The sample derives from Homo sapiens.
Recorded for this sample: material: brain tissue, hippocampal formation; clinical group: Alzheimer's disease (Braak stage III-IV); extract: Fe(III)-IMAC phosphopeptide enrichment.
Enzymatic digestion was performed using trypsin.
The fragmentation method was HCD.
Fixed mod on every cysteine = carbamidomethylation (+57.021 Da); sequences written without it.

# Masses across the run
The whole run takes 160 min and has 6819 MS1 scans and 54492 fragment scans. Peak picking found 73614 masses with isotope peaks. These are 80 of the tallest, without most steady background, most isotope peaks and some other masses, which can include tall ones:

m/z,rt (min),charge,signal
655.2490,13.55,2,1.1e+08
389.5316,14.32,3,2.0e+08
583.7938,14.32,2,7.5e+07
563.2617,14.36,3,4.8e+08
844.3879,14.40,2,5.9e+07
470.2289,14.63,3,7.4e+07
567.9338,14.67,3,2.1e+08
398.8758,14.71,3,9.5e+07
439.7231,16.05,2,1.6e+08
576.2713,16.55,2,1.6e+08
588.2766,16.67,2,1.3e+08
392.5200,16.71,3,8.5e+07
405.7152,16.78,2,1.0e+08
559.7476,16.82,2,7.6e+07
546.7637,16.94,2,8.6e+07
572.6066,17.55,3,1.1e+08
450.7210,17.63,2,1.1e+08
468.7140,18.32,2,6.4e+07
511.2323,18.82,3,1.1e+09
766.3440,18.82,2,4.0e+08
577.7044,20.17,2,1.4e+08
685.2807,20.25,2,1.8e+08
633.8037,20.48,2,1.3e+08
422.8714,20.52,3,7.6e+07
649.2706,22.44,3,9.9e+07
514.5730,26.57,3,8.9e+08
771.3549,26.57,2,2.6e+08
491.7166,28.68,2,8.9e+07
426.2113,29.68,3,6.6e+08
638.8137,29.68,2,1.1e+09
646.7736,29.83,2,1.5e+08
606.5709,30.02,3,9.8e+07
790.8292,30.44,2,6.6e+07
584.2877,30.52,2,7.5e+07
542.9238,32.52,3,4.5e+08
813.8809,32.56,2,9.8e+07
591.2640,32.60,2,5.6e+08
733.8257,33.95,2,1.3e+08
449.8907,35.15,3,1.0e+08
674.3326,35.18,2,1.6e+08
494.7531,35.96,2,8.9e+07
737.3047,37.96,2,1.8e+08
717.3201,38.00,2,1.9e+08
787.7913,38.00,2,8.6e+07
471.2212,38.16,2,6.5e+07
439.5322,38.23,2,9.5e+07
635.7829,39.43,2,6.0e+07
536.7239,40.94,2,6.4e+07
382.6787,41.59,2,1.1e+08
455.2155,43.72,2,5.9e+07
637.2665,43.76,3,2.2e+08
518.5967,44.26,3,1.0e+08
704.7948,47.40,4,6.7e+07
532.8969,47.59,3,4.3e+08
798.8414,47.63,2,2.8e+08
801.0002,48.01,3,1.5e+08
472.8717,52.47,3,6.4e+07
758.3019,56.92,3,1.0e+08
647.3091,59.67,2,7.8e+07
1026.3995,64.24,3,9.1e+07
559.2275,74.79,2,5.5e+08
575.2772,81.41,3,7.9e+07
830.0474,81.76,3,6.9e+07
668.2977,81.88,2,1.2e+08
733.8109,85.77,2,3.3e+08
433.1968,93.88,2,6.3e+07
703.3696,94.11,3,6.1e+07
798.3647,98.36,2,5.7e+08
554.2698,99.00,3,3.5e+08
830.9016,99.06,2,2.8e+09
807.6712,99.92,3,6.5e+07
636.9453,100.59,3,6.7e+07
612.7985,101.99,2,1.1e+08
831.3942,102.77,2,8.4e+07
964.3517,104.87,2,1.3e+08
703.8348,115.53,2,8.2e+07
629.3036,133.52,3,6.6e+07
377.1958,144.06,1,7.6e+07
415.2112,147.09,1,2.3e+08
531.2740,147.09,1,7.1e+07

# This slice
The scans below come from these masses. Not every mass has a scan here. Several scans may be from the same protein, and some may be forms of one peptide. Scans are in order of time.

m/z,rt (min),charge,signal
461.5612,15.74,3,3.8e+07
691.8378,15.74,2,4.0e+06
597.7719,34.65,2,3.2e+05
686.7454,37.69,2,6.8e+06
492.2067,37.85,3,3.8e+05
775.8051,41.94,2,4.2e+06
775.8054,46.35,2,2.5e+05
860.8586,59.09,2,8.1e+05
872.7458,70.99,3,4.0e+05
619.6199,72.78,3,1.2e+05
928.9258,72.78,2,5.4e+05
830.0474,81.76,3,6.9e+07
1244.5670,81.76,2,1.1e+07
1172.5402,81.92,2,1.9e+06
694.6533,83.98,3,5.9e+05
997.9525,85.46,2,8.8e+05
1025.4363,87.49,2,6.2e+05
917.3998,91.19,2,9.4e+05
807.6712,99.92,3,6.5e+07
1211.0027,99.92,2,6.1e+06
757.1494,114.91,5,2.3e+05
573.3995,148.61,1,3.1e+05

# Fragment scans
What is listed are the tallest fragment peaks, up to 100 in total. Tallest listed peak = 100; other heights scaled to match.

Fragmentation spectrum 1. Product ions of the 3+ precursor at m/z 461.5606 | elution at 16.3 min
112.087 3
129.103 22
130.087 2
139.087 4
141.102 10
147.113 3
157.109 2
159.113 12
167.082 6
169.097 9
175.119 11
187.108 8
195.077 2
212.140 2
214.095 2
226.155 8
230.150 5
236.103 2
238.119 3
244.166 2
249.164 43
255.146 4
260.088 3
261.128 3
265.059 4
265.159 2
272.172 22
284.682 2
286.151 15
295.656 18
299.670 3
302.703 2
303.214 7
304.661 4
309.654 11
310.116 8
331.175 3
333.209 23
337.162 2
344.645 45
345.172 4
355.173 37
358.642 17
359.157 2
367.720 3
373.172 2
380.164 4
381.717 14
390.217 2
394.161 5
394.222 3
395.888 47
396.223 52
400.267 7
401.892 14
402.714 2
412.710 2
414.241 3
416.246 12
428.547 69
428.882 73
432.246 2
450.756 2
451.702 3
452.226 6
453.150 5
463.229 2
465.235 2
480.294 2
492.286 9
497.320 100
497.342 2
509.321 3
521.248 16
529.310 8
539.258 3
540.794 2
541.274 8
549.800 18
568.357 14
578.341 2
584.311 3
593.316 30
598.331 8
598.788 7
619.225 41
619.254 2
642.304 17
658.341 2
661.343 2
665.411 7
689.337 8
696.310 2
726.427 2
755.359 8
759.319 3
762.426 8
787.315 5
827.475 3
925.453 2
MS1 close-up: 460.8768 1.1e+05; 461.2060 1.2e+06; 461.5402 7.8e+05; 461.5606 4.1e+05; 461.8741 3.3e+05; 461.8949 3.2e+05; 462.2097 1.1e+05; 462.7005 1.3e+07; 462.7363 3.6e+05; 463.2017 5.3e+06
Explained peaks: {"175.119": "y1 +R", "303.214": "y2 +K", "529.310": "y4 +PE", "265.159": "y4^2+", "696.310": "y5 +S(ph)", "412.710": "y6^2+ +K", "925.453": "y7 +T", "463.229": "y7^2+", "541.274": "y9^2+ +GV", "598.788": "y10^2+ +D", "642.304": "y11^2+ +S", "187.108": "b2 +VS", "359.157": "b4 +DG", "157.109": "y1-H2O", "598.331": "y5-H3PO4", "299.670": "y5-H3PO4^2+", "726.427": "y6-H3PO4", "827.475": "y7-H3PO4", "492.286": "y9-H3PO4^2+", "549.800": "y10-H3PO4^2+", "593.316": "y11-H3PO4^2+", "169.097": "b2-H2O", "159.113": "a2", "112.087": "R-NH3 immonium"}
Hits:
1. VSDGVTKS(ph)PEKR, probability 99%

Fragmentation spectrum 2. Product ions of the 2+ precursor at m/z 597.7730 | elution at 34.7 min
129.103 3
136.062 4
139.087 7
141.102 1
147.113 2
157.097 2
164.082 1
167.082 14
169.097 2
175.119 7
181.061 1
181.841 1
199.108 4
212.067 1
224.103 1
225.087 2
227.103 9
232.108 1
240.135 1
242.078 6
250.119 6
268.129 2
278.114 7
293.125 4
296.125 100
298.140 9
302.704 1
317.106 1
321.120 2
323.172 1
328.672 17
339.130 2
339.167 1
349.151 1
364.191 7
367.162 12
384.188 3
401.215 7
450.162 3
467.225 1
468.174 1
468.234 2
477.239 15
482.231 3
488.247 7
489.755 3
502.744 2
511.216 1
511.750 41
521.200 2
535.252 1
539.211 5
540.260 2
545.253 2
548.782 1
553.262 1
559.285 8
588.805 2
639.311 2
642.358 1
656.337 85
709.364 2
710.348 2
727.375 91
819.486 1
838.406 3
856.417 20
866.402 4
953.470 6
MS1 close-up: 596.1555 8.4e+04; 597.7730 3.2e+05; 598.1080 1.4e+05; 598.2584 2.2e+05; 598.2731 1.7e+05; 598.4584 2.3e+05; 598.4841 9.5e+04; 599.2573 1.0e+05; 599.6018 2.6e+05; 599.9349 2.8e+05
Explained peaks: {"175.119": "y1 +R", "401.215": "y3 +PE", "488.247": "y4 +S", "559.285": "y5 +A", "656.337": "y6 +P", "328.672": "y6^2+", "727.375": "y7 +A", "364.191": "y7^2+", "856.417": "y8 +E", "953.470": "y9 +P", "477.239": "y9^2+", "511.750": "y10^2+ +S(-h2o)", "540.260": "y11^2+ +G", "242.078": "b3 +DGS(-h2o)", "339.130": "b4 +P", "468.174": "b5 +E", "539.211": "b6 +A", "384.188": "y3-NH3", "639.311": "y6-NH3", "709.364": "y7-H2O", "710.348": "y7-NH3", "838.406": "y8-H2O", "468.234": "y9-H2O^2+", "502.744": "y10-H2O^2+", "321.120": "b4-H2O", "450.162": "b5-H2O", "521.200": "b6-H2O", "511.216": "a6", "139.087": "int(S(-h2o)P-CO)", "141.102": "int(AP-CO)", "167.082": "int(S(-h2o)P)", "169.097": "int(AP)", "199.108": "int(PE-CO)", "224.103": "int(GS(-h2o)P)", "227.103": "int(PE)", "240.135": "int(APA)", "278.114": "int(S(-h2o)PE-H2O)", "296.125": "int(S(-h2o)PE)", "298.140": "int(PEA)", "367.162": "int(S(-h2o)PEA)", "553.262": "int(PEAPAS)"}
Hits:
1. DGS(-h2o)PEAPASPER, probability 90%

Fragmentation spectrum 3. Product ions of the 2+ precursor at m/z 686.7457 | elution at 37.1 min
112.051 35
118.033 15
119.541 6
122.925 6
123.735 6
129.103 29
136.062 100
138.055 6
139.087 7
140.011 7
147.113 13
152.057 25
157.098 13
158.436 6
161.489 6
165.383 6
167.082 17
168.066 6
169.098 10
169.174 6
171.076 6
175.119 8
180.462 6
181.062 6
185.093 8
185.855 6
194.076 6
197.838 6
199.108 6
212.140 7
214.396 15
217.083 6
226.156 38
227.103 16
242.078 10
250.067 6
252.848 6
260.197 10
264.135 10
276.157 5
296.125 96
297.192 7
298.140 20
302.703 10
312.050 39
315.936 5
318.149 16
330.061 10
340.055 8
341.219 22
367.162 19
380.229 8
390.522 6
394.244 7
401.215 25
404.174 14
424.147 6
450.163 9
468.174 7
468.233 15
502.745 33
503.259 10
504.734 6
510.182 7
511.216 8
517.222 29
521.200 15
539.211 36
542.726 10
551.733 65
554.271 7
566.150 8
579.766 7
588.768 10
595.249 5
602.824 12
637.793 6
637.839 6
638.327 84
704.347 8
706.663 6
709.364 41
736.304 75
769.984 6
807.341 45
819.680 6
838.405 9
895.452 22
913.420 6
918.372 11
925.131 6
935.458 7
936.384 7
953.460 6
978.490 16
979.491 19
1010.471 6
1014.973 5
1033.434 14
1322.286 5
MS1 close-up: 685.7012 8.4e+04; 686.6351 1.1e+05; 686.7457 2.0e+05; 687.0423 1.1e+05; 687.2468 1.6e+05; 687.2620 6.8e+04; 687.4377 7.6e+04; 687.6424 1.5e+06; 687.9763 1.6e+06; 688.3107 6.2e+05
Explained peaks: {"175.119": "y1 +R", "401.215": "y3 +PE", "736.304": "y6 +PAS(ph)", "807.341": "y7 +A", "404.174": "y7^2+", "936.384": "y8 +E", "1033.434": "y9 +P", "517.222": "y9^2+", "340.055": "b3 +DGS(ph)", "566.150": "b5 +PE", "638.327": "y6-H3PO4", "709.364": "y7-H3PO4", "838.405": "y8-H3PO4", "918.372": "y8-H2O", "935.458": "y9-H3PO4", "468.233": "y9-H3PO4^2+", "551.733": "y10-H3PO4^2+", "242.078": "b3-H3PO4", "468.174": "b5-H3PO4", "539.211": "b6-H3PO4", "298.140": "int(PEA)"}
Hits:
1. DGS(ph)PEAPAS(ph)PER, probability 99%

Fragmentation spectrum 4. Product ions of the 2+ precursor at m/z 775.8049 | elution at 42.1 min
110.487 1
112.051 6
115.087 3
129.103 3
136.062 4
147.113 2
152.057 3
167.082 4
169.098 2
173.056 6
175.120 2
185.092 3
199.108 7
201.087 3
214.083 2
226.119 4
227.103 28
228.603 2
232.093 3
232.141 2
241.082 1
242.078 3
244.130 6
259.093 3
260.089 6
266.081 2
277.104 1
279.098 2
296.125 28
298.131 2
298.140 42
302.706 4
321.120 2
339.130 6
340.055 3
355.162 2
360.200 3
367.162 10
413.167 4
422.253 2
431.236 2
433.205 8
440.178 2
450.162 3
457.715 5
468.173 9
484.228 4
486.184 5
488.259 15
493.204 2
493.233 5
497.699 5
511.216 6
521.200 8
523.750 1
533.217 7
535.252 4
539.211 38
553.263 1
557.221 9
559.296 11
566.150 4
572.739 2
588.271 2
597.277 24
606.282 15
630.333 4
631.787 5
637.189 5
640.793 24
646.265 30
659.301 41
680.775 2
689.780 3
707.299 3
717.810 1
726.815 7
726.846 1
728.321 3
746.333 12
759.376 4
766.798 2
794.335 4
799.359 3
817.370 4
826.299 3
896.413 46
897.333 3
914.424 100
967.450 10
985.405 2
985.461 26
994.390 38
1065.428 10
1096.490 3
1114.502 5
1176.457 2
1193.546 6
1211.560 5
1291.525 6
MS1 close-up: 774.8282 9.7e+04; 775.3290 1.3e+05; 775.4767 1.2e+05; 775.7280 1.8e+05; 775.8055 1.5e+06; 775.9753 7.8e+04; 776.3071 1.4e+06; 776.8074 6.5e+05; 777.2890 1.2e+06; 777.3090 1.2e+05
Explained peaks: {"277.104": "y2 +EE", "433.205": "y3 +R", "659.301": "y5 +PE", "826.299": "y6 +S(ph)", "897.333": "y7 +A", "994.390": "y8 +P", "497.699": "y8^2+", "1065.428": "y9 +A", "533.217": "y9^2+", "1291.525": "y11 +PE", "646.265": "y11^2+", "689.780": "y12^2+ +S", "173.056": "b2 +DG", "260.089": "b3 +S", "486.184": "b5 +PE", "557.221": "b6 +A", "259.093": "y2-H2O", "728.321": "y6-H3PO4", "799.359": "y7-H3PO4", "896.413": "y8-H3PO4", "967.450": "y9-H3PO4", "484.228": "y9-H3PO4^2+", "1096.490": "y10-H3PO4", "1176.457": "y10-H2O", "1193.546": "y11-H3PO4", "597.277": "y11-H3PO4^2+", "640.793": "y12-H3PO4^2+", "680.775": "y12-H2O^2+", "242.078": "b3-H2O", "339.130": "b4-H2O", "468.173": "b5-H2O", "539.211": "b6-H2O", "707.299": "b8-H2O", "794.335": "b9-H3PO4", "232.093": "a3", "726.815": "parent-H3PO4^2+", "766.798": "parent-H2O^2+", "167.082": "int(SP-H2O)", "169.098": "int(AP)", "185.092": "int(SP)", "199.108": "int(PE-CO)", "201.087": "int(EA)", "227.103": "int(PE)", "298.140": "int(PEA)"}
Hits:
1. DGSPEAPAS(ph)PEREE, probability 95%

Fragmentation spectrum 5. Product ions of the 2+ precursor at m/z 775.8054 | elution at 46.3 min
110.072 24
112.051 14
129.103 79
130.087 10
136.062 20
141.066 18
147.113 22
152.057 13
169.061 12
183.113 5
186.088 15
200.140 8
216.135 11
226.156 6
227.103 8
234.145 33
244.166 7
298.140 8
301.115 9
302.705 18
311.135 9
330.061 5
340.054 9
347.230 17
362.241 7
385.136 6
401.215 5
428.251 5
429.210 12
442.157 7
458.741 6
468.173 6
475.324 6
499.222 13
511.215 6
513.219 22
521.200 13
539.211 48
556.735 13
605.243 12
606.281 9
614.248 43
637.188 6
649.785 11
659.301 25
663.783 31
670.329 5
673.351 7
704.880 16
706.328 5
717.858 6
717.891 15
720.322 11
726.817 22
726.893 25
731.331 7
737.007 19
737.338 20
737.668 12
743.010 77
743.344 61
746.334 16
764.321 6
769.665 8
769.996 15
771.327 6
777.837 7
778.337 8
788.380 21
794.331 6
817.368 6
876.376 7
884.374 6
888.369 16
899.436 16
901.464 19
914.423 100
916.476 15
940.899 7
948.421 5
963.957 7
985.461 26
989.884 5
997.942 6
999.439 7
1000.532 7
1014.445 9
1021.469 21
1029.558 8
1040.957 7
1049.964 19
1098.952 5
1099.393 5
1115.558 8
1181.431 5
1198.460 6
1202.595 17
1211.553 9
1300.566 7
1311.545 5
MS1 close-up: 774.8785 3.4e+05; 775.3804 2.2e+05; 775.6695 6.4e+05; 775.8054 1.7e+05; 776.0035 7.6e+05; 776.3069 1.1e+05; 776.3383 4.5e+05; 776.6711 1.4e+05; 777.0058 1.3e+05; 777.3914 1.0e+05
Compared with scan 3, this peptide measures about 178.12 Da heavier. The peaks in common include scan 3's b3. Moved by the same mass, divided by the ion's charge: that scan's y6 to 914.423 (y8 here), y7 to 985.461 (y9 here), y9 to 1211.553 (y11 here), y9^2+ to 606.281 (y11^2+ here).
Explained peaks: {"659.301": "y5", "746.334": "y6 +S", "817.368": "y7 +A", "914.423": "y8 +P", "985.461": "y9 +A", "1211.553": "y11 +PE", "606.281": "y11^2+", "340.054": "b3 +DGS(ph)", "637.188": "b6 +PEA", "468.173": "b5-H3PO4", "539.211": "b6-H3PO4", "794.331": "b9-H3PO4", "726.817": "parent-H3PO4^2+"}
Hits:
1. DGS(ph)PEAPASPEREE, probability 90%

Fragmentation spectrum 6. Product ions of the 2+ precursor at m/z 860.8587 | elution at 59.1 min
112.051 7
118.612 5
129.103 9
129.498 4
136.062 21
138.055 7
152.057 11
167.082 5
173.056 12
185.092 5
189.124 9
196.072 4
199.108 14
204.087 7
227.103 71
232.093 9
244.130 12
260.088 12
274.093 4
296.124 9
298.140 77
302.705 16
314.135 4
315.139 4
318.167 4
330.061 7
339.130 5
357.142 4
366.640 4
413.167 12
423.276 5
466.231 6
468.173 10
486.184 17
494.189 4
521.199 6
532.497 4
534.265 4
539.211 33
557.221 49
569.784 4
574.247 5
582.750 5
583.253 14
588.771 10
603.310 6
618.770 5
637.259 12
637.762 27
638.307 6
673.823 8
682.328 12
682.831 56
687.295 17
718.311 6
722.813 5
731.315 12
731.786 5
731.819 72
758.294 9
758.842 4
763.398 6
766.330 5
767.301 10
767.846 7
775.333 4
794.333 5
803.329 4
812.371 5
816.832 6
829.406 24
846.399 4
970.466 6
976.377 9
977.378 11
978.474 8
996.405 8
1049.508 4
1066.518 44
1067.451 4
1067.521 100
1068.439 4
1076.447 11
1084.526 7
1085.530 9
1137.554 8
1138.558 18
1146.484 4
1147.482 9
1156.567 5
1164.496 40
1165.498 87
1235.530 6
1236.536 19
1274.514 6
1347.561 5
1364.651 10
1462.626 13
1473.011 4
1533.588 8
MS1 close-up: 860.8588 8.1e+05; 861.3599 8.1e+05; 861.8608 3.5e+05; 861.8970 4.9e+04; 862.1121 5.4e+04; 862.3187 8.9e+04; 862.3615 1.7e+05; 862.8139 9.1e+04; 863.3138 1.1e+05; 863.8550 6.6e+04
Compared with scan 4, the neutral mass is about 170.11 Da heavier. The peaks in common include scan 4's b2, b3, b5 and b6. Shifted by that mass: scan 4's y3 to 603.310 (y5 here), y5 to 829.406 (y7 here), y6 to 996.405 (y8 here), y7 to 1067.451 (y9 here), y8 to 1164.496 (y10 here).
Explained peaks: {"189.124": "y2 +VA", "318.167": "y3 +E", "603.310": "y5 +RE", "829.406": "y7 +PE", "996.405": "y8 +S(ph)", "1067.451": "y9 +A", "1164.496": "y10 +P", "582.750": "y10^2+", "1235.530": "y11 +A", "731.315": "y13^2+ +PE", "173.056": "b2 +DG", "260.088": "b3 +S", "357.142": "b4 +P", "486.184": "b5 +E", "557.221": "b6 +A", "1274.514": "b12", "637.762": "b12^2+", "1066.518": "y10-H3PO4", "1146.484": "y10-H2O", "1137.554": "y11-H3PO4", "682.328": "y13-H3PO4^2+", "339.130": "b4-H2O", "468.173": "b5-H2O", "539.211": "b6-H2O", "794.333": "b9-H3PO4", "588.771": "b12-H3PO4^2+", "758.294": "b14-NH3^2+", "232.093": "a3", "296.124": "int(SPE-H2O)", "298.140": "int(PEA)", "314.135": "int(SPE)", "466.231": "int(PEAPA)"}
Hits:
1. DGSPEAPAS(ph)PEREEVA, probability 99%

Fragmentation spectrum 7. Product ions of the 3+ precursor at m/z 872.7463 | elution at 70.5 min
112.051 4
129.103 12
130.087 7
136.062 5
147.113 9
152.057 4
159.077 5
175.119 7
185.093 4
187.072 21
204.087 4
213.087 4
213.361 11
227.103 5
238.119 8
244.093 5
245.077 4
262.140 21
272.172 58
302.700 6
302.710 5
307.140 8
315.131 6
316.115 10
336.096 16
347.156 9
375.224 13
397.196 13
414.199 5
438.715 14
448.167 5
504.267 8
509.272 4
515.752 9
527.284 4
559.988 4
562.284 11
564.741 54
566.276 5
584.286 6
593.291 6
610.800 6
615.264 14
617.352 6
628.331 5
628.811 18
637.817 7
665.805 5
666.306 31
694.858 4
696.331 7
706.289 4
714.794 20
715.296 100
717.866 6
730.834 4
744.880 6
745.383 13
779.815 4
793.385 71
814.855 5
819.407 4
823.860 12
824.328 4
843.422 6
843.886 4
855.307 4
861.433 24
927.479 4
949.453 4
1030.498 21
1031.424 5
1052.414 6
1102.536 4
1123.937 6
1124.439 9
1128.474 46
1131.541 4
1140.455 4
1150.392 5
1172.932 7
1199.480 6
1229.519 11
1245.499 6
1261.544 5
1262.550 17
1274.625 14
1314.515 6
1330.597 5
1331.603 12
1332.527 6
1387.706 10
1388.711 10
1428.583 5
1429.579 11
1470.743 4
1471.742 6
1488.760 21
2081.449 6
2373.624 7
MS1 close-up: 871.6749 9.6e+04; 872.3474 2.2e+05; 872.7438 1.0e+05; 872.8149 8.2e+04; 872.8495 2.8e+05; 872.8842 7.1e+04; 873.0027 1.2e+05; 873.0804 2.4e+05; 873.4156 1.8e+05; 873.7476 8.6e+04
Explained peaks: {"175.119": "y1 +R", "696.331": "y6", "793.385": "y7 +P", "397.196": "y7^2+", "1031.424": "y9 +GT(ph)", "1128.474": "y10 +P", "564.741": "y10^2+", "1229.519": "y11 +T", "615.264": "y11^2+", "562.284": "b6", "861.433": "b9 +PTT", "1102.536": "b12 +PGS", "1274.625": "b14 +TA", "637.817": "b14^2+", "1387.706": "b15 +I", "1488.760": "b16 +T", "744.880": "b16^2+", "438.715": "y8-H3PO4^2+", "1030.498": "y10-H3PO4", "515.752": "y10-H3PO4^2+", "1131.541": "y11-H3PO4", "566.276": "y11-H3PO4^2+", "843.422": "b9-H2O", "593.291": "b13-H2O^2+", "628.811": "b14-H2O^2+", "1470.743": "b16-H2O", "1471.742": "b16-NH3", "336.096": "int(PGT(ph))", "347.156": "int(GTST)", "414.199": "int(PGSTA)", "527.284": "int(PGSTAI)", "1388.711": "b15 isotope"}
Hits:
1. KSGTSTPTTPGSTAITPGT(ph)PPSYSSR, probability 90%

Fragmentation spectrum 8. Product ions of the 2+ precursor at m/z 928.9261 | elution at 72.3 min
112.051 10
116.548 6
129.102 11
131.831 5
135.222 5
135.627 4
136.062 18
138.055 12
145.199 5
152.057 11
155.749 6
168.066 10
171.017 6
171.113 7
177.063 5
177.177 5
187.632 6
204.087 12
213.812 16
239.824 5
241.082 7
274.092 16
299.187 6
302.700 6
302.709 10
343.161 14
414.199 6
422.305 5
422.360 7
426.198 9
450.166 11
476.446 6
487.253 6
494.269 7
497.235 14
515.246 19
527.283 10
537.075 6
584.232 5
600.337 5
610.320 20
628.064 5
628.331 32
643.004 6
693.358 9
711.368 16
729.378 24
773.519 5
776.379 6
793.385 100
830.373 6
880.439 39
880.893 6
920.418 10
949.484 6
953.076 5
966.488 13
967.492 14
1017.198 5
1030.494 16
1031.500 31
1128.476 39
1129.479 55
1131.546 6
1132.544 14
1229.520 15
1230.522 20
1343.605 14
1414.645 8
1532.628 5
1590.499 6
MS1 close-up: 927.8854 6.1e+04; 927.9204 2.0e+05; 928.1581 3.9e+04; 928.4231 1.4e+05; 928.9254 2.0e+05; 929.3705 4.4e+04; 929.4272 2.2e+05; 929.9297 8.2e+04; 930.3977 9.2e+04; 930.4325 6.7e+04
Against scan 7, this peptide measures about 759.38 Da lighter. Shared peaks include scan 7's y7, y10 and y11. Shifted by that mass: scan 7's b12 to 343.161 (b4 here), b14 to 515.246 (b6 here), b15 to 628.331 (b7 here), b16 to 729.378 (b8 here).
Explained peaks: {"793.385": "y7", "1128.476": "y10 +PGT(ph)", "1229.520": "y11 +T", "343.161": "b4", "515.246": "b6 +TA", "628.331": "b7 +I", "729.378": "b8 +T", "1030.494": "y10-H3PO4", "1131.546": "y11-H3PO4", "426.198": "b5-H2O", "497.235": "b6-H2O", "610.320": "b7-H2O", "711.368": "b8-H2O", "966.488": "b11-H3PO4", "171.113": "a2", "487.253": "a6", "600.337": "a7", "920.418": "parent-NH3^2+", "414.199": "int(PGSTA)", "527.283": "int(PGSTAI)", "967.492": "b11-H3PO4 isotope", "1129.479": "y10 isotope", "1230.522": "y11 isotope"}
Hits:
1. TPGSTAITPGT(ph)PPSYSSR, probability 90%

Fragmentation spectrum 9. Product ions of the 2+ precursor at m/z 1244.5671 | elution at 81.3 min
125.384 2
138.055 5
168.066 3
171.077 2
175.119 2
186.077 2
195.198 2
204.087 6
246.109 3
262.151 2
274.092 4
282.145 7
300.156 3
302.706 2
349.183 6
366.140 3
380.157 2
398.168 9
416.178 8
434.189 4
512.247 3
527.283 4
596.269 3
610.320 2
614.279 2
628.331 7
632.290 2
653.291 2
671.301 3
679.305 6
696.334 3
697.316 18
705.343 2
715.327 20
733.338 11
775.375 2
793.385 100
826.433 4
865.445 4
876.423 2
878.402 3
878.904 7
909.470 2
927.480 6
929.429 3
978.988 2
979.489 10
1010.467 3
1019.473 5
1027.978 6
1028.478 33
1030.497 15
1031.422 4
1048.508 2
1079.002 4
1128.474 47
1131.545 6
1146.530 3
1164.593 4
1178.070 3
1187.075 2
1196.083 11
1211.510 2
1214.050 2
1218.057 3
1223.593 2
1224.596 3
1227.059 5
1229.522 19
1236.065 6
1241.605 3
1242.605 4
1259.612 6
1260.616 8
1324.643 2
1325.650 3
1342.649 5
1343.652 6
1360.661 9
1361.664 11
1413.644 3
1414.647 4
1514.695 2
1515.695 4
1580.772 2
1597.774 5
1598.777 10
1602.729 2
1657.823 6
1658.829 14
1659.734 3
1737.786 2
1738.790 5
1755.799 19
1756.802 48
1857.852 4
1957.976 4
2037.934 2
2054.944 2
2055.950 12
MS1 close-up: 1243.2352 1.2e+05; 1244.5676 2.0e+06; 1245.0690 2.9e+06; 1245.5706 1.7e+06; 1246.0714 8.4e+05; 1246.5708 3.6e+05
Relative to scan 7, the neutral mass is about 128.10 Da lighter. The peaks in common include that scan's y1, y6, y7, y9, y10 and y11. Moved by the same mass: scan 7's b6 to 434.189 (b5 here), b9 to 733.338 (b8 here), b14 to 1146.530 (b13 here), b15 to 1259.612 (b14 here), b16 to 1360.661 (b15 here).
Explained peaks: {"175.119": "y1 +R", "262.151": "y2 +S", "349.183": "y3 +S", "512.247": "y4 +Y", "696.334": "y6 +PS", "793.385": "y7 +P", "1031.422": "y9 +GT(ph)", "1128.474": "y10 +P", "1229.522": "y11 +T", "1413.644": "y13 +AI", "1514.695": "y14 +T", "1755.799": "y17 +PGS", "878.402": "y17^2+", "2054.944": "y20 +PTT", "1027.978": "y20^2+", "246.109": "b3 +SGT", "434.189": "b5 +ST", "632.290": "b7 +PT", "733.338": "b8 +T", "1146.530": "b13", "1259.612": "b14 +I", "1360.661": "b15 +T", "679.305": "y6-NH3", "775.375": "y7-H2O", "876.423": "y8-H3PO4", "1030.497": "y10-H3PO4", "1131.545": "y11-H3PO4", "1211.510": "y11-H2O", "1657.823": "y17-H3PO4", "1737.786": "y17-H2O", "2037.934": "y20-NH3", "978.988": "y20-H3PO4^2+", "1019.473": "y20-NH3^2+", "416.178": "b5-H2O", "614.279": "b7-H2O", "715.327": "b8-H2O", "1241.605": "b14-H2O", "1342.649": "b15-H2O", "1597.774": "b18-H3PO4", "705.343": "a8", "1236.065": "parent-NH3^2+", "282.145": "int(PPS)", "300.156": "int(TPT)", "527.283": "int(PGSTAI)", "1242.605": "b14-H2O isotope", "1260.616": "b14 isotope", "1343.652": "b15-H2O isotope", "1361.664": "b15 isotope", "1414.647": "y13 isotope", "1598.777": "b18-H3PO4 isotope"}
Hits:
1. SGTSTPTTPGSTAITPGT(ph)PPSYSSR, probability 99%

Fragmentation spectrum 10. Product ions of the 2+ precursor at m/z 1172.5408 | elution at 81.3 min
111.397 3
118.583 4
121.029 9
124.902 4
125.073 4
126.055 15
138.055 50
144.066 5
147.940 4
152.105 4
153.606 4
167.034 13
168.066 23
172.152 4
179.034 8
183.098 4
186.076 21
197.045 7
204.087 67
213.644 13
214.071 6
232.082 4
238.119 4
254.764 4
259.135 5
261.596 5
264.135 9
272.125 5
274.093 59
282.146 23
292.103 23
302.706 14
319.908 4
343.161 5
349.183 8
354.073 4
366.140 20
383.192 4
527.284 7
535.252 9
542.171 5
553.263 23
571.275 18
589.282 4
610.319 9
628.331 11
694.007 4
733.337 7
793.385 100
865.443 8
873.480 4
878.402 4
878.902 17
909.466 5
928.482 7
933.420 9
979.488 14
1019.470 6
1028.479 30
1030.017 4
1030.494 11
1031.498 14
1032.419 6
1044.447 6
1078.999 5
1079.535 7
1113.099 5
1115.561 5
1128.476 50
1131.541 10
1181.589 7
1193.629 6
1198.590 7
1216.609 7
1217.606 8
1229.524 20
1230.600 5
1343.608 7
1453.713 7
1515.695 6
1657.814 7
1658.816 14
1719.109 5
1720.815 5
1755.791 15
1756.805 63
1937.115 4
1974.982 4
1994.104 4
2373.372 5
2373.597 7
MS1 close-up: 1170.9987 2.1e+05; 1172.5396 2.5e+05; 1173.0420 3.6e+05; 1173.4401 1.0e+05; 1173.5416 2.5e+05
Compared with scan 9, this peptide measures about 144.05 Da lighter. The peaks in common include that scan's y3, y7, y10, y11, y17 and y17^2+. Shifted by that mass: that scan's b8 to 589.282 (b6 here), b14 to 1115.561 (b12 here), b15 to 1216.609 (b13 here).
Explained peaks: {"349.183": "y3 +SSR", "793.385": "y7", "1128.476": "y10 +PGT(ph)", "1229.524": "y11 +T", "1755.791": "y17", "878.402": "y17^2+", "589.282": "b6", "1115.561": "b12", "1216.609": "b13 +T", "1030.494": "y10-H3PO4", "1131.541": "y11-H3PO4", "1657.814": "y17-H3PO4", "1019.470": "y20-NH3^2+", "272.125": "b3-H2O", "571.275": "b6-H2O", "1198.590": "b13-H2O", "1453.713": "b16-H3PO4", "264.135": "int(PPS-H2O)", "282.146": "int(PPS)", "343.161": "int(TPGS)", "527.284": "int(PGSTAI)", "1031.498": "y10-H3PO4 isotope", "1217.606": "b13 isotope"}
Hits:
1. TSTPTTPGSTAITPGT(ph)PPSYSSR, probability 60%
2. something unlisted, probability 40%

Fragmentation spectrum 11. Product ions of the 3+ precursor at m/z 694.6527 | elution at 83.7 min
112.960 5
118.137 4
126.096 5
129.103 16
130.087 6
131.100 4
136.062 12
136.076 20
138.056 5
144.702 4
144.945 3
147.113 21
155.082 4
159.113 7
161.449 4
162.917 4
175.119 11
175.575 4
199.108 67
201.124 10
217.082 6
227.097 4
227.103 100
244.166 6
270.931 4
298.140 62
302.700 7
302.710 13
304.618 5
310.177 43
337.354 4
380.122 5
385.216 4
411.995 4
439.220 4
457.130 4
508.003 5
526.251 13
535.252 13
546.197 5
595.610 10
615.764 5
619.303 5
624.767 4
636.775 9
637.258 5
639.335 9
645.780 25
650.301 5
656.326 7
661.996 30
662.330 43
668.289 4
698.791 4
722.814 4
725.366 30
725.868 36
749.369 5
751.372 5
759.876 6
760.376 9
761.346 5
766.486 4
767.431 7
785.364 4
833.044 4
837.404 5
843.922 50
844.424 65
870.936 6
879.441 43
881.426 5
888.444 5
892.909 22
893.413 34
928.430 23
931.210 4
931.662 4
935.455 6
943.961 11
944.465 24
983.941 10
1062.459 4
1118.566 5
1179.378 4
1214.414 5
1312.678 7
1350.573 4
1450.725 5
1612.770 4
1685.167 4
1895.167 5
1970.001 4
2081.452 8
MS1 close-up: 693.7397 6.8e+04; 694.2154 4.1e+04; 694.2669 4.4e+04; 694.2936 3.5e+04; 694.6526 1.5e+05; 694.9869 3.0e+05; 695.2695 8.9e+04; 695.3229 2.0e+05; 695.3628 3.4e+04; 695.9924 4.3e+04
Explained peaks: {"147.113": "y1 +K", "310.177": "y2 +Y", "439.220": "y3 +E", "526.251": "y4 +S", "639.335": "y5 +L", "725.366": "y12^2+", "892.909": "y15^2+ +PAS(ph)", "595.610": "y15^3+", "928.430": "y16^2+ +A", "227.103": "b2 +PE", "298.140": "b3 +A", "637.258": "b11^2+", "129.103": "y1-H2O", "130.087": "y1-NH3", "759.876": "y13-H3PO4^2+", "843.922": "y15-H3PO4^2+", "879.441": "y16-H3PO4^2+", "943.961": "y17-H3PO4^2+", "983.941": "y17-H2O^2+", "535.252": "b6-H3PO4", "761.346": "b8-H3PO4", "199.108": "a2", "661.996": "parent-H3PO4^3+", "201.124": "int(LS)", "217.082": "int(SE)", "136.076": "Y immonium", "662.330": "parent-H3PO4^3+ isotope", "725.868": "y12^2+ isotope", "760.376": "y13-H3PO4^2+ isotope", "844.424": "y15-H3PO4^2+ isotope", "893.413": "y15^2+ isotope", "944.465": "y17-H3PO4^2+ isotope"}
Hits:
1. PEAPAS(ph)PEREEVALSEYK, probability 99%

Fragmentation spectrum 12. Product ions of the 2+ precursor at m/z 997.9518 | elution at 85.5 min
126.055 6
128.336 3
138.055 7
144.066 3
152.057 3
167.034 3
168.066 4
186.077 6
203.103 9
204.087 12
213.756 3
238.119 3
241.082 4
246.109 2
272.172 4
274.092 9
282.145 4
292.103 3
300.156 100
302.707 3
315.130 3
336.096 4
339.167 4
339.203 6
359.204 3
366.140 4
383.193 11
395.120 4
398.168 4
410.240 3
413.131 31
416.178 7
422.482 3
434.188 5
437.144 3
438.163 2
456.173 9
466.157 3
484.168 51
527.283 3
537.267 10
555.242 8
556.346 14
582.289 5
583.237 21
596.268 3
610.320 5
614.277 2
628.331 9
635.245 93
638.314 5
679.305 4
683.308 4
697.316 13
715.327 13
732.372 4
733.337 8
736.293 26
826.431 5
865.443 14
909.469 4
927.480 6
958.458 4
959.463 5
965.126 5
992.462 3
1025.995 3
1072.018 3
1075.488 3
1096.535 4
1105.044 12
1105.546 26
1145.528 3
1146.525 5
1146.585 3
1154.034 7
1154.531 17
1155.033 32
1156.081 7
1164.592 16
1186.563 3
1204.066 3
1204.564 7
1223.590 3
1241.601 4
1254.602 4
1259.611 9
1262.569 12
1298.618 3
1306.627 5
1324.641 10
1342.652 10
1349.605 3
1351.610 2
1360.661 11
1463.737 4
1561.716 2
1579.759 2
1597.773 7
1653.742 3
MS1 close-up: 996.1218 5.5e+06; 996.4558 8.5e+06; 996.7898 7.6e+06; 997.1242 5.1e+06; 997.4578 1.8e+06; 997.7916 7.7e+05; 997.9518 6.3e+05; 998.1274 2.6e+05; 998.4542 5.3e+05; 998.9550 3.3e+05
Compared with scan 9, the neutral mass is about 493.23 Da lighter. Recurring here: that scan's b3, b5, b8, b13, b14 and b15. Shifted by that mass: that scan's y6 to 203.103 (y2 here), y7 to 300.156 (y3 here), y10 to 635.245 (y6 here), y11 to 736.293 (y7 here), y17 to 1262.569 (y13 here).
Explained peaks: {"203.103": "y2 +PS", "300.156": "y3 +P", "635.245": "y6 +PGT(ph)", "736.293": "y7 +T", "1262.569": "y13", "1561.716": "y16 +PTT", "246.109": "b3 +SGT", "434.188": "b5 +ST", "733.337": "b8 +PTT", "1075.488": "b12", "1146.525": "b13 +A", "1259.611": "b14 +I", "1360.661": "b15 +T", "282.145": "y3-H2O", "383.193": "y4-H3PO4", "537.267": "y6-H3PO4", "638.314": "y7-H3PO4", "1164.592": "y13-H3PO4", "1463.737": "y16-H3PO4", "315.130": "b4-H2O", "416.178": "b5-H2O", "614.277": "b7-H2O", "715.327": "b8-H2O", "1241.601": "b14-H2O", "1342.652": "b15-H2O", "1597.773": "b18-H3PO4", "336.096": "int(PGT(ph))", "437.144": "int(TPGT(ph))", "527.283": "int(PGSTAI)"}
Hits:
1. SGTSTPTTPGSTAITPGT(ph)PPS, probability 99%

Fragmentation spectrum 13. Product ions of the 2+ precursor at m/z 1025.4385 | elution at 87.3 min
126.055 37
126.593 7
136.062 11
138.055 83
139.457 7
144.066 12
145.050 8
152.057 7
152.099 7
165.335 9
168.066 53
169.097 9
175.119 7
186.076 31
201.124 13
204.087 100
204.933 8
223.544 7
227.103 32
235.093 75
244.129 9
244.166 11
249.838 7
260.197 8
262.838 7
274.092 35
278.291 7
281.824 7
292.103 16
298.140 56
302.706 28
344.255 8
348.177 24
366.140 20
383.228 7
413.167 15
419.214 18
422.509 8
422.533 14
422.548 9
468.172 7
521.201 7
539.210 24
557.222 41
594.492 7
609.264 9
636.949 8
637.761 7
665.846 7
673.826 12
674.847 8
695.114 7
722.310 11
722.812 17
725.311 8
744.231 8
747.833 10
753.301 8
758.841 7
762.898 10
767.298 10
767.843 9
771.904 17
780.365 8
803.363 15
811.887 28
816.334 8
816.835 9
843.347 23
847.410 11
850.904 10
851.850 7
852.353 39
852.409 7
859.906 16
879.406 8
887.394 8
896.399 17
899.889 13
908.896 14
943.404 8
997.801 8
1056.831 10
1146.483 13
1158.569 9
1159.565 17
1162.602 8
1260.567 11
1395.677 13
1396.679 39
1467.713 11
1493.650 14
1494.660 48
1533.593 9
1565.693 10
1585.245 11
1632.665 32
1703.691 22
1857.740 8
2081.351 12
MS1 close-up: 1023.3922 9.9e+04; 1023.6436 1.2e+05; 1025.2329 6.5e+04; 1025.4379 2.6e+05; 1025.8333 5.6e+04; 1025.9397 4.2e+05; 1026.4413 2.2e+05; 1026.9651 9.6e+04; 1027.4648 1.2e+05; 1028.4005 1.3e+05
Compared with scan 6, this peptide measures about 329.16 Da heavier. Recurring here: scan 6's b6 and b12^2+. Shifted by that mass: that scan's y7 to 1158.569 (y10 here), y10 to 1493.650 (y13 here).
Explained peaks: {"235.093": "y2 +SE", "348.177": "y3 +L", "419.214": "y4 +A", "1158.569": "y10", "1493.650": "y13 +PAS(ph)", "557.222": "b6", "725.311": "b8 +PA", "637.761": "b12^2+", "816.334": "b15^2+ +EEV", "851.850": "b16^2+ +A", "1395.677": "y13-H3PO4", "468.172": "b5-H2O", "539.210": "b6-H2O", "843.347": "b16-NH3^2+", "899.889": "b17-NH3^2+", "943.404": "b18-NH3^2+", "816.835": "b15^2+ isotope"}
Hits:
1. DGSPEAPAS(ph)PEREEVALSE, probability 85%
2. something unlisted, probability 15%

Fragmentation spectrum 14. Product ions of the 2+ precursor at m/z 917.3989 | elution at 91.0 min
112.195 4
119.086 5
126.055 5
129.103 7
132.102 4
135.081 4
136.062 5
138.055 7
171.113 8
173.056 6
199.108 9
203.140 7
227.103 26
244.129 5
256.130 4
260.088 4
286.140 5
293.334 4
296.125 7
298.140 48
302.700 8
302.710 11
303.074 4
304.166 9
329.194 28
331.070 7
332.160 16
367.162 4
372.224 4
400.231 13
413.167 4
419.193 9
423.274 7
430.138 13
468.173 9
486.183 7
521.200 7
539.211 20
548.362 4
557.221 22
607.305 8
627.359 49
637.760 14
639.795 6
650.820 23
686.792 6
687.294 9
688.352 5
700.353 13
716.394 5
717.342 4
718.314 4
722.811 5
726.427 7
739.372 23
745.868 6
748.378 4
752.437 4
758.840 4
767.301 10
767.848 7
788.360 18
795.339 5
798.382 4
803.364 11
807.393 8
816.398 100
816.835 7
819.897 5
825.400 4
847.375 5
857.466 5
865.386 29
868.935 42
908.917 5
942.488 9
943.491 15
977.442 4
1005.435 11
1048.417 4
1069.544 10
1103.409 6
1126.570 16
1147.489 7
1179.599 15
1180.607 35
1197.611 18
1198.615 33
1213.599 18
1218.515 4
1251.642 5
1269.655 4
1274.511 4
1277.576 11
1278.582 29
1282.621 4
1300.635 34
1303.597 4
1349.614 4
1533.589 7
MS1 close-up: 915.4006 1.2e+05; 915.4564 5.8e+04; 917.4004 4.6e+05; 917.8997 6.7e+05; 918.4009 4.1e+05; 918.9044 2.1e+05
Compared with scan 6, this peptide measures about 113.08 Da heavier. Recurring here: scan 6's b2, b3, b5, b6, b12 and b12^2+. Moved by the same mass: that scan's y5 to 716.394 (y6 here), y7 to 942.488 (y8 here), y10 to 1277.576 (y11 here).
Explained peaks: {"132.102": "y1 +L", "203.140": "y2 +A", "716.394": "y6", "942.488": "y8 +PE", "1277.576": "y11 +PAS(ph)", "173.056": "b2 +DG", "260.088": "b3 +S", "486.183": "b5 +PE", "557.221": "b6 +A", "1274.511": "b12", "637.760": "b12^2+", "1179.599": "y11-H3PO4", "468.173": "b5-H2O", "539.211": "b6-H2O"}
Hits:
1. DGSPEAPAS(ph)PEREEVAL, probability 90%

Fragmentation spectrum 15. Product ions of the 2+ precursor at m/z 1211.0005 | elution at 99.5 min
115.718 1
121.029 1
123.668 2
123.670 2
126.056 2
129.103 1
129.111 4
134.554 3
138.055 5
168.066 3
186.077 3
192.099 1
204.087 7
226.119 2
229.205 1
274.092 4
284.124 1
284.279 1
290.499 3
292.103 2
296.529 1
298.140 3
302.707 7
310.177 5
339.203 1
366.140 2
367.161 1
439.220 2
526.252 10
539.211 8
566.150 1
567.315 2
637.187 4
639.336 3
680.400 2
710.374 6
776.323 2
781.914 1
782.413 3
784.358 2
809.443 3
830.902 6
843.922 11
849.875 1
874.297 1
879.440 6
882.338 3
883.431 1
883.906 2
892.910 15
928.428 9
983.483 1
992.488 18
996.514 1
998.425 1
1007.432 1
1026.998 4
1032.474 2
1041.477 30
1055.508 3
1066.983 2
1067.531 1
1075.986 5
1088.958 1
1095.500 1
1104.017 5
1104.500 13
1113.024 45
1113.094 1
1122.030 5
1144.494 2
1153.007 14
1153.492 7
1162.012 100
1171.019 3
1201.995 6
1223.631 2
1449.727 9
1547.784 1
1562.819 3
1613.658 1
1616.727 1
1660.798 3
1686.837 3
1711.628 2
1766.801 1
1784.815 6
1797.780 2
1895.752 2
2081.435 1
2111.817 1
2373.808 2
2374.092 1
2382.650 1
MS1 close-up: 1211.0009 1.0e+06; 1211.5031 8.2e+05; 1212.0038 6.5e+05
Against scan 11, this peptide measures about 339.05 Da heavier. Shared peaks include scan 11's y2, y3, y4, y5, y15^2+ and y16^2+. Shifted by that mass: that scan's b2 to 566.150 (b5 here), b3 to 637.187 (b6 here).
Explained peaks: {"310.177": "y2 +YK", "439.220": "y3 +E", "526.252": "y4 +S", "639.336": "y5 +L", "710.374": "y6 +A", "809.443": "y7 +V", "1067.531": "y9 +EE", "1223.631": "y10 +R", "1449.727": "y12 +PE", "1616.727": "y13 +S(ph)", "1784.815": "y15 +PA", "892.910": "y15^2+", "928.428": "y16^2+ +A", "1041.477": "y18^2+ +PE", "1153.492": "y20^2+ +GS(ph)", "566.150": "b5", "637.187": "b6 +A", "1711.628": "b15", "1895.752": "b17 +AL", "2111.817": "b19 +SE", "129.103": "y1-H2O", "1686.837": "y15-H3PO4", "1766.801": "y15-H2O", "843.922": "y15-H3PO4^2+", "883.906": "y15-H2O^2+", "879.440": "y16-H3PO4^2+", "992.488": "y18-H3PO4^2+", "1032.474": "y18-H2O^2+", "1075.986": "y19-H3PO4^2+", "1104.500": "y20-H3PO4^2+", "539.211": "b6-H3PO4", "874.297": "b9-H3PO4", "1613.658": "b15-H3PO4", "1797.780": "b17-H3PO4", "1007.432": "b19-H3PO4^2+", "1088.958": "b20-H3PO4^2+", "1162.012": "parent-H3PO4^2+", "1201.995": "parent-H2O^2+", "298.140": "int(PEA)"}
Hits:
1. DGS(ph)PEAPAS(ph)PEREEVALSEYK, probability 99%

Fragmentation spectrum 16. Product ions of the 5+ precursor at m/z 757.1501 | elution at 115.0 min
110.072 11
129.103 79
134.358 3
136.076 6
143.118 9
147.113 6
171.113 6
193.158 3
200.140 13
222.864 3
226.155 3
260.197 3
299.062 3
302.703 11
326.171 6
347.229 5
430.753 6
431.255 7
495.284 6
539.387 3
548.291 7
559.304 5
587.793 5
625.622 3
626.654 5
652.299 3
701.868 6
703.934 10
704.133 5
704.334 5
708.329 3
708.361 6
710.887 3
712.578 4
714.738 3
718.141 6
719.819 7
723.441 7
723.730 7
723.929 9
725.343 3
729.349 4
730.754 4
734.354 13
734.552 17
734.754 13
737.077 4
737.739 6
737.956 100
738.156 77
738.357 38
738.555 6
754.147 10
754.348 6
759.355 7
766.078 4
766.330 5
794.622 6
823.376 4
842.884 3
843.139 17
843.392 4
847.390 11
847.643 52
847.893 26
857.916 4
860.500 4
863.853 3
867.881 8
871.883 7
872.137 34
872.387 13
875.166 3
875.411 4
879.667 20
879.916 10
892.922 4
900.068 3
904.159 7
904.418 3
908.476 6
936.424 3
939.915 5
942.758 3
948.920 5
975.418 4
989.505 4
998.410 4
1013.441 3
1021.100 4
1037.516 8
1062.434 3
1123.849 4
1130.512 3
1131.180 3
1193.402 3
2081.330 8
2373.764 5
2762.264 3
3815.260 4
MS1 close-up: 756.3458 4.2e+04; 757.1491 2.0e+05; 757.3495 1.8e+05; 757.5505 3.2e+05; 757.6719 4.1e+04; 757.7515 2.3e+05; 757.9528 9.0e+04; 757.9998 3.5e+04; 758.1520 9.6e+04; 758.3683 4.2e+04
Explained peaks: {"147.113": "y1 +K", "260.197": "y2 +L", "347.229": "y3 +S", "708.361": "y6 +TME", "908.476": "y8 +SL", "1037.516": "y9 +E", "587.793": "y10^2+ +H", "171.113": "b2 +VA", "723.441": "b7", "860.500": "b8 +H", "430.753": "b8^2+", "559.304": "b10^2+ +QE", "701.868": "b13^2+ +AVD", "129.103": "y1-H2O", "823.376": "y15-H3PO4^2+", "863.853": "y15-NH3^2+", "143.118": "a2", "110.072": "H immonium", "136.076": "Y immonium"}
Hits:
1. VAKPDLVHQEAVDKEESYES(ph)SGEHESLTMESLK, probability 40%
2. VAKPDLVHQEAVDKEESYESS(ph)GEHESLTMESLK, probability 25%
3. VAKPDLVHQEAVDKEESY(ph)ESSGEHESLTMESLK, probability 15%
4. VAKPDLVHQEAVDKEES(ph)YESSGEHESLTMESLK, probability 5%
Localization is not certain.

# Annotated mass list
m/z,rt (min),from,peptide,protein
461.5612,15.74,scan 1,VSDGVTKS(ph)PEKR,MAP2
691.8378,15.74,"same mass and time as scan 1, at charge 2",VSDGVTKS(ph)PEKR,MAP2
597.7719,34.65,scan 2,DGS(-h2o)PEAPASPER,MAP2
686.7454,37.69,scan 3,DGS(ph)PEAPAS(ph)PER,MAP2
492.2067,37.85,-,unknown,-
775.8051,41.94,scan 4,DGSPEAPAS(ph)PEREE,MAP2
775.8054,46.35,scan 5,DGS(ph)PEAPASPEREE,MAP2
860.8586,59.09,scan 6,DGSPEAPAS(ph)PEREEVA,MAP2
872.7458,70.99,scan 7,KSGTSTPTTPGSTAITPGT(ph)PPSYSSR,MAP2
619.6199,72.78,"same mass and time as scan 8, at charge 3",TPGSTAITPGT(ph)PPSYSSR,MAP2
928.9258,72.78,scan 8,TPGSTAITPGT(ph)PPSYSSR,MAP2
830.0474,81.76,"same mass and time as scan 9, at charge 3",SGTSTPTTPGSTAITPGT(ph)PPSYSSR,MAP2
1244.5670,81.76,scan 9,SGTSTPTTPGSTAITPGT(ph)PPSYSSR,MAP2
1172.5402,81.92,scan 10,TSTPTTPGSTAITPGT(ph)PPSYSSR (uncertain),"MAP2, if the peptide is right"
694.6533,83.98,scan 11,PEAPAS(ph)PEREEVALSEYK,MAP2
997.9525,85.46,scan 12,SGTSTPTTPGSTAITPGT(ph)PPS,MAP2
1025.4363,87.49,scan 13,DGSPEAPAS(ph)PEREEVALSE,MAP2
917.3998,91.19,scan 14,DGSPEAPAS(ph)PEREEVAL,MAP2
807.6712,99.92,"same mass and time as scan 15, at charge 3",DGS(ph)PEAPAS(ph)PEREEVALSEYK,MAP2
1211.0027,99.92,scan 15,DGS(ph)PEAPAS(ph)PEREEVALSEYK,MAP2
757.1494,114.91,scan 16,VAKPDLVHQEAVDKEESYES(ph)SGEHESLTMESLK (site uncertain),MAP2
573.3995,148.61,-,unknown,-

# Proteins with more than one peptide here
- Scans 1, 2, 3, 4, 5, 6, 7, 8, 9, 11, 12, 13, 14, 15 and 16: 13 peptides of Microtubule-associated protein 2 (MAP2, P11137). These scans cover residues 1114-1146, 1345-1365, 1527-1538 and 1587-1612 of its 1827 residues. Scan 10 may belong here too.